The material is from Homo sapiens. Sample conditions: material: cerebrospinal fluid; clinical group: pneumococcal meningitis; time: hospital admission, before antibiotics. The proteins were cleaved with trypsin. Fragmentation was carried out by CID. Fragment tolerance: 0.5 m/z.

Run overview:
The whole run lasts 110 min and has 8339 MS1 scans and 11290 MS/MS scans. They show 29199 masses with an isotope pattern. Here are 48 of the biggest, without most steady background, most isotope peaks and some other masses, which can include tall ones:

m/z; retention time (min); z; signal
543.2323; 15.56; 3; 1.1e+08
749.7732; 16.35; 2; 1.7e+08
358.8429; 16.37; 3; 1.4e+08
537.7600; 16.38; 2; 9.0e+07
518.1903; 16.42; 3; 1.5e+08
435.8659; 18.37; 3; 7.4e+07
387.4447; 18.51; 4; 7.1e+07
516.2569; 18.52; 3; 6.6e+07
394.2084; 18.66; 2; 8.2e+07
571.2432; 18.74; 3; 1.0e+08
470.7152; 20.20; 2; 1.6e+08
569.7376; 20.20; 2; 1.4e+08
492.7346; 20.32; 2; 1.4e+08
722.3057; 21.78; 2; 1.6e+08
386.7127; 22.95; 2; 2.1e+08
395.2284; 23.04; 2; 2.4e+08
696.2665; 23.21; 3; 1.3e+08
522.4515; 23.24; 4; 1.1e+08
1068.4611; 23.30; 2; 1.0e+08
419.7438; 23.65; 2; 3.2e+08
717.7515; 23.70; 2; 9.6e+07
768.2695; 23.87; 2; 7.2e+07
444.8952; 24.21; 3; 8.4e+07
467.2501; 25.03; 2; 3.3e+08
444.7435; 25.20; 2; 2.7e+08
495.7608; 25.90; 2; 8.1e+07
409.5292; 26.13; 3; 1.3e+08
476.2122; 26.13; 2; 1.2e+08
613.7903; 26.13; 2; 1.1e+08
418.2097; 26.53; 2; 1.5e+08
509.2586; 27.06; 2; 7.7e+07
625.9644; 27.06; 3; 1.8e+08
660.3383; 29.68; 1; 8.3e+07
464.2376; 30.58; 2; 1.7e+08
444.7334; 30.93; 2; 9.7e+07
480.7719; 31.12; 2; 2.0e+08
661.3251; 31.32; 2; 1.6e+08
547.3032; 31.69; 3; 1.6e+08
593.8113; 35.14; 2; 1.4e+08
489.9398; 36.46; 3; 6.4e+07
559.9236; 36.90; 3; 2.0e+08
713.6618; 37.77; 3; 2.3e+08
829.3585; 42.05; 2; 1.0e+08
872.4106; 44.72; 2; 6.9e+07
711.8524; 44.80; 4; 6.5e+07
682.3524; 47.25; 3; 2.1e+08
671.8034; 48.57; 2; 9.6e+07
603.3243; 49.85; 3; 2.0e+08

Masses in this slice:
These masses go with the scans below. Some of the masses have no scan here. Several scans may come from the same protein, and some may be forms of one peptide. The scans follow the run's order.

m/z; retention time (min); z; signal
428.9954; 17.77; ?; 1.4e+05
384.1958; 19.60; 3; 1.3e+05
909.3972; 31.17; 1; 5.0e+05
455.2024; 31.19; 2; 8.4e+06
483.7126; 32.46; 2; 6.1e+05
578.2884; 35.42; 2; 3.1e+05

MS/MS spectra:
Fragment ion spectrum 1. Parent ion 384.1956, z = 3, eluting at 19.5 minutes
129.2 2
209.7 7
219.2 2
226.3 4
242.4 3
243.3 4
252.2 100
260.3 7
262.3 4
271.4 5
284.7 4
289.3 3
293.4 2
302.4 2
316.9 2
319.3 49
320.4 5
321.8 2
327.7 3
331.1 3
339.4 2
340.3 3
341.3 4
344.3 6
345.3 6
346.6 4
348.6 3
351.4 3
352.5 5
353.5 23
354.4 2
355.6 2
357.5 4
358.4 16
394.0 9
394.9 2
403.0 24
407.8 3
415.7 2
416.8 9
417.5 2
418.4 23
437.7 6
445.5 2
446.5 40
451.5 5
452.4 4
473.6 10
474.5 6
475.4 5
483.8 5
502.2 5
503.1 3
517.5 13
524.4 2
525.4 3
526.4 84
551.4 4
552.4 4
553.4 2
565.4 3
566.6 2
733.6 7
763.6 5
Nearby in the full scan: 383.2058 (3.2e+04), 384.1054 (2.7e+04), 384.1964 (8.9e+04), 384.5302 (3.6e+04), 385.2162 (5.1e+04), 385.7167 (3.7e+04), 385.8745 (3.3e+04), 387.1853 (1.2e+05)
Candidates: {"VC[+57.0215]KPTFVGSR": 0.99}
Peak labels: 262.3: y2 +SR, 319.3: y3 +G, 418.4: y4 +V, 763.6: y7 +PTF, 446.5: y8(2+) +K, 526.4: y9(2+) +C[+57.0215], 260.3: b2 +VC[+57.0215], 733.6: b6, 416.8: b7(2+) +V, 517.5: y9-18(2+), 358.4: b6-18(2+)

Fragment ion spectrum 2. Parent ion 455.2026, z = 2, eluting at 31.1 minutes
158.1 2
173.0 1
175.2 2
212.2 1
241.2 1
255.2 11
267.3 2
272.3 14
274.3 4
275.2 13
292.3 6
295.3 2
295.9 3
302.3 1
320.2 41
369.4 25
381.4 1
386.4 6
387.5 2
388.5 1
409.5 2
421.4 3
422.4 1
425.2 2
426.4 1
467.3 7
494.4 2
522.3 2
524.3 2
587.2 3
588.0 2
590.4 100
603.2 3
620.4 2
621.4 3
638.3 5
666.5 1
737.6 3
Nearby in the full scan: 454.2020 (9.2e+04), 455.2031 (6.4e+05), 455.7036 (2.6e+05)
Candidates: {"DGFFGNPR": 0.99}
Peak labels: 175.2: y1 +R, 272.3: y2 +P, 386.4: y3 +N, 590.4: y5 +FG, 295.9: y5(2+), 737.6: y6 +F, 320.2: b3 +DGF, 467.3: b4 +F, 524.3: b5 +G, 638.3: b6 +N, 158.1: y1-17, 255.2: y2-17, 621.4: b6-17, 292.3: a3, 369.4: y6(2+) or y3-17, 387.5: y3 13C

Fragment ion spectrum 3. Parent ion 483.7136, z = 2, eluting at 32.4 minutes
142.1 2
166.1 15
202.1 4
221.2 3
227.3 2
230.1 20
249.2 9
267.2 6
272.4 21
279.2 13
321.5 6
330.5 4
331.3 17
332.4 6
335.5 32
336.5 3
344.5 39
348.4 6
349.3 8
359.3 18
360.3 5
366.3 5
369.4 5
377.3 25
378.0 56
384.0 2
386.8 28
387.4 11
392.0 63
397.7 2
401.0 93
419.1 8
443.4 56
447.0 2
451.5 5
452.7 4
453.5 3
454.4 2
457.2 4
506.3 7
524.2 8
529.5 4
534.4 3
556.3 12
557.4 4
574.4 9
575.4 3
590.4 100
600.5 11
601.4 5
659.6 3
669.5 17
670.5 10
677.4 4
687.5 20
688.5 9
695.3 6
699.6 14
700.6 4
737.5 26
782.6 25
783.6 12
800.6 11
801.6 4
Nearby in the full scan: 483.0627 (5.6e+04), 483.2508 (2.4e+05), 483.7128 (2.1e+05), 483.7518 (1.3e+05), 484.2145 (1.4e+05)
Candidates: {"D[+57.0215]GFFGNPR": 0.50, "[+57.0215]-DGFFGNPR": 0.35}
Peak labels (best match): 272.4: y2 +PR, 443.4: y4 +GN, 590.4: y5 +F, 737.5: y6 +F, 230.1: b2 +D[+57.0215]G, 377.3: b3 +F, 695.3: b6 +FGN, 359.3: b3-18, 506.3: b4-18, 677.4: b6-18, 202.1: a2, 349.3: a3

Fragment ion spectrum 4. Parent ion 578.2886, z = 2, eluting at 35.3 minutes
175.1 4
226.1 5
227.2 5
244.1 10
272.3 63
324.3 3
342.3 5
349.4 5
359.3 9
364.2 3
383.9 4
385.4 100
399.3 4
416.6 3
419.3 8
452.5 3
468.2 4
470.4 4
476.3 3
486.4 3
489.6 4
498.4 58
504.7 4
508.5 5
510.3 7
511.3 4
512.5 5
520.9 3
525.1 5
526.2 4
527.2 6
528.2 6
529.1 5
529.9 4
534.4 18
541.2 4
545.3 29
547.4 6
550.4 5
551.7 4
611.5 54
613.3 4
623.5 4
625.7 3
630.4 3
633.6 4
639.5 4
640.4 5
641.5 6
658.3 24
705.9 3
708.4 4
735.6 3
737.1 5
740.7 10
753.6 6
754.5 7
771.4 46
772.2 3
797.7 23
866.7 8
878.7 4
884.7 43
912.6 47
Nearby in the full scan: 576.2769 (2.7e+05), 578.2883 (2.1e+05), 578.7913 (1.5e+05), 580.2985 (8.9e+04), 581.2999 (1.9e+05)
Candidates: {"DQDGEILLPR": 0.99}
Peak labels: 175.1: y1 +R, 272.3: y2 +P, 385.4: y3 +L, 498.4: y4 +L, 611.5: y5 +I, 740.7: y6 +E, 797.7: y7 +G, 912.6: y8 +D, 244.1: b2 +DQ, 359.3: b3 +D, 545.3: b5 +GE, 658.3: b6 +I, 771.4: b7 +L, 884.7: b8 +L, 226.1: b2-18, 227.2: b2-17, 342.3: b3-17, 399.3: b4-17, 527.2: b5-18, 640.4: b6-18, 754.5: b7-17, 866.7: b8-18

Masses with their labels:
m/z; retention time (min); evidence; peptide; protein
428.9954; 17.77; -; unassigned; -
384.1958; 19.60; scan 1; VC[+57.0215]KPTFVGSR; DKK3
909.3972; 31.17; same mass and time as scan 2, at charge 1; DGFFGNPR; IGHM (or a close relative)
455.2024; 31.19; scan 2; DGFFGNPR; IGHM (or a close relative)
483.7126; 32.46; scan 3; D[+57.0215]GFFGNPR (site uncertain); IGHM (or a close relative)
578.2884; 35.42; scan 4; DQDGEILLPR; DKK3

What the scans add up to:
- Scans 1 and 4: 2 peptides of Dickkopf-related protein 3 (DKK3, Q9UBP4). These scans cover residues 283-302 of its 350 residues.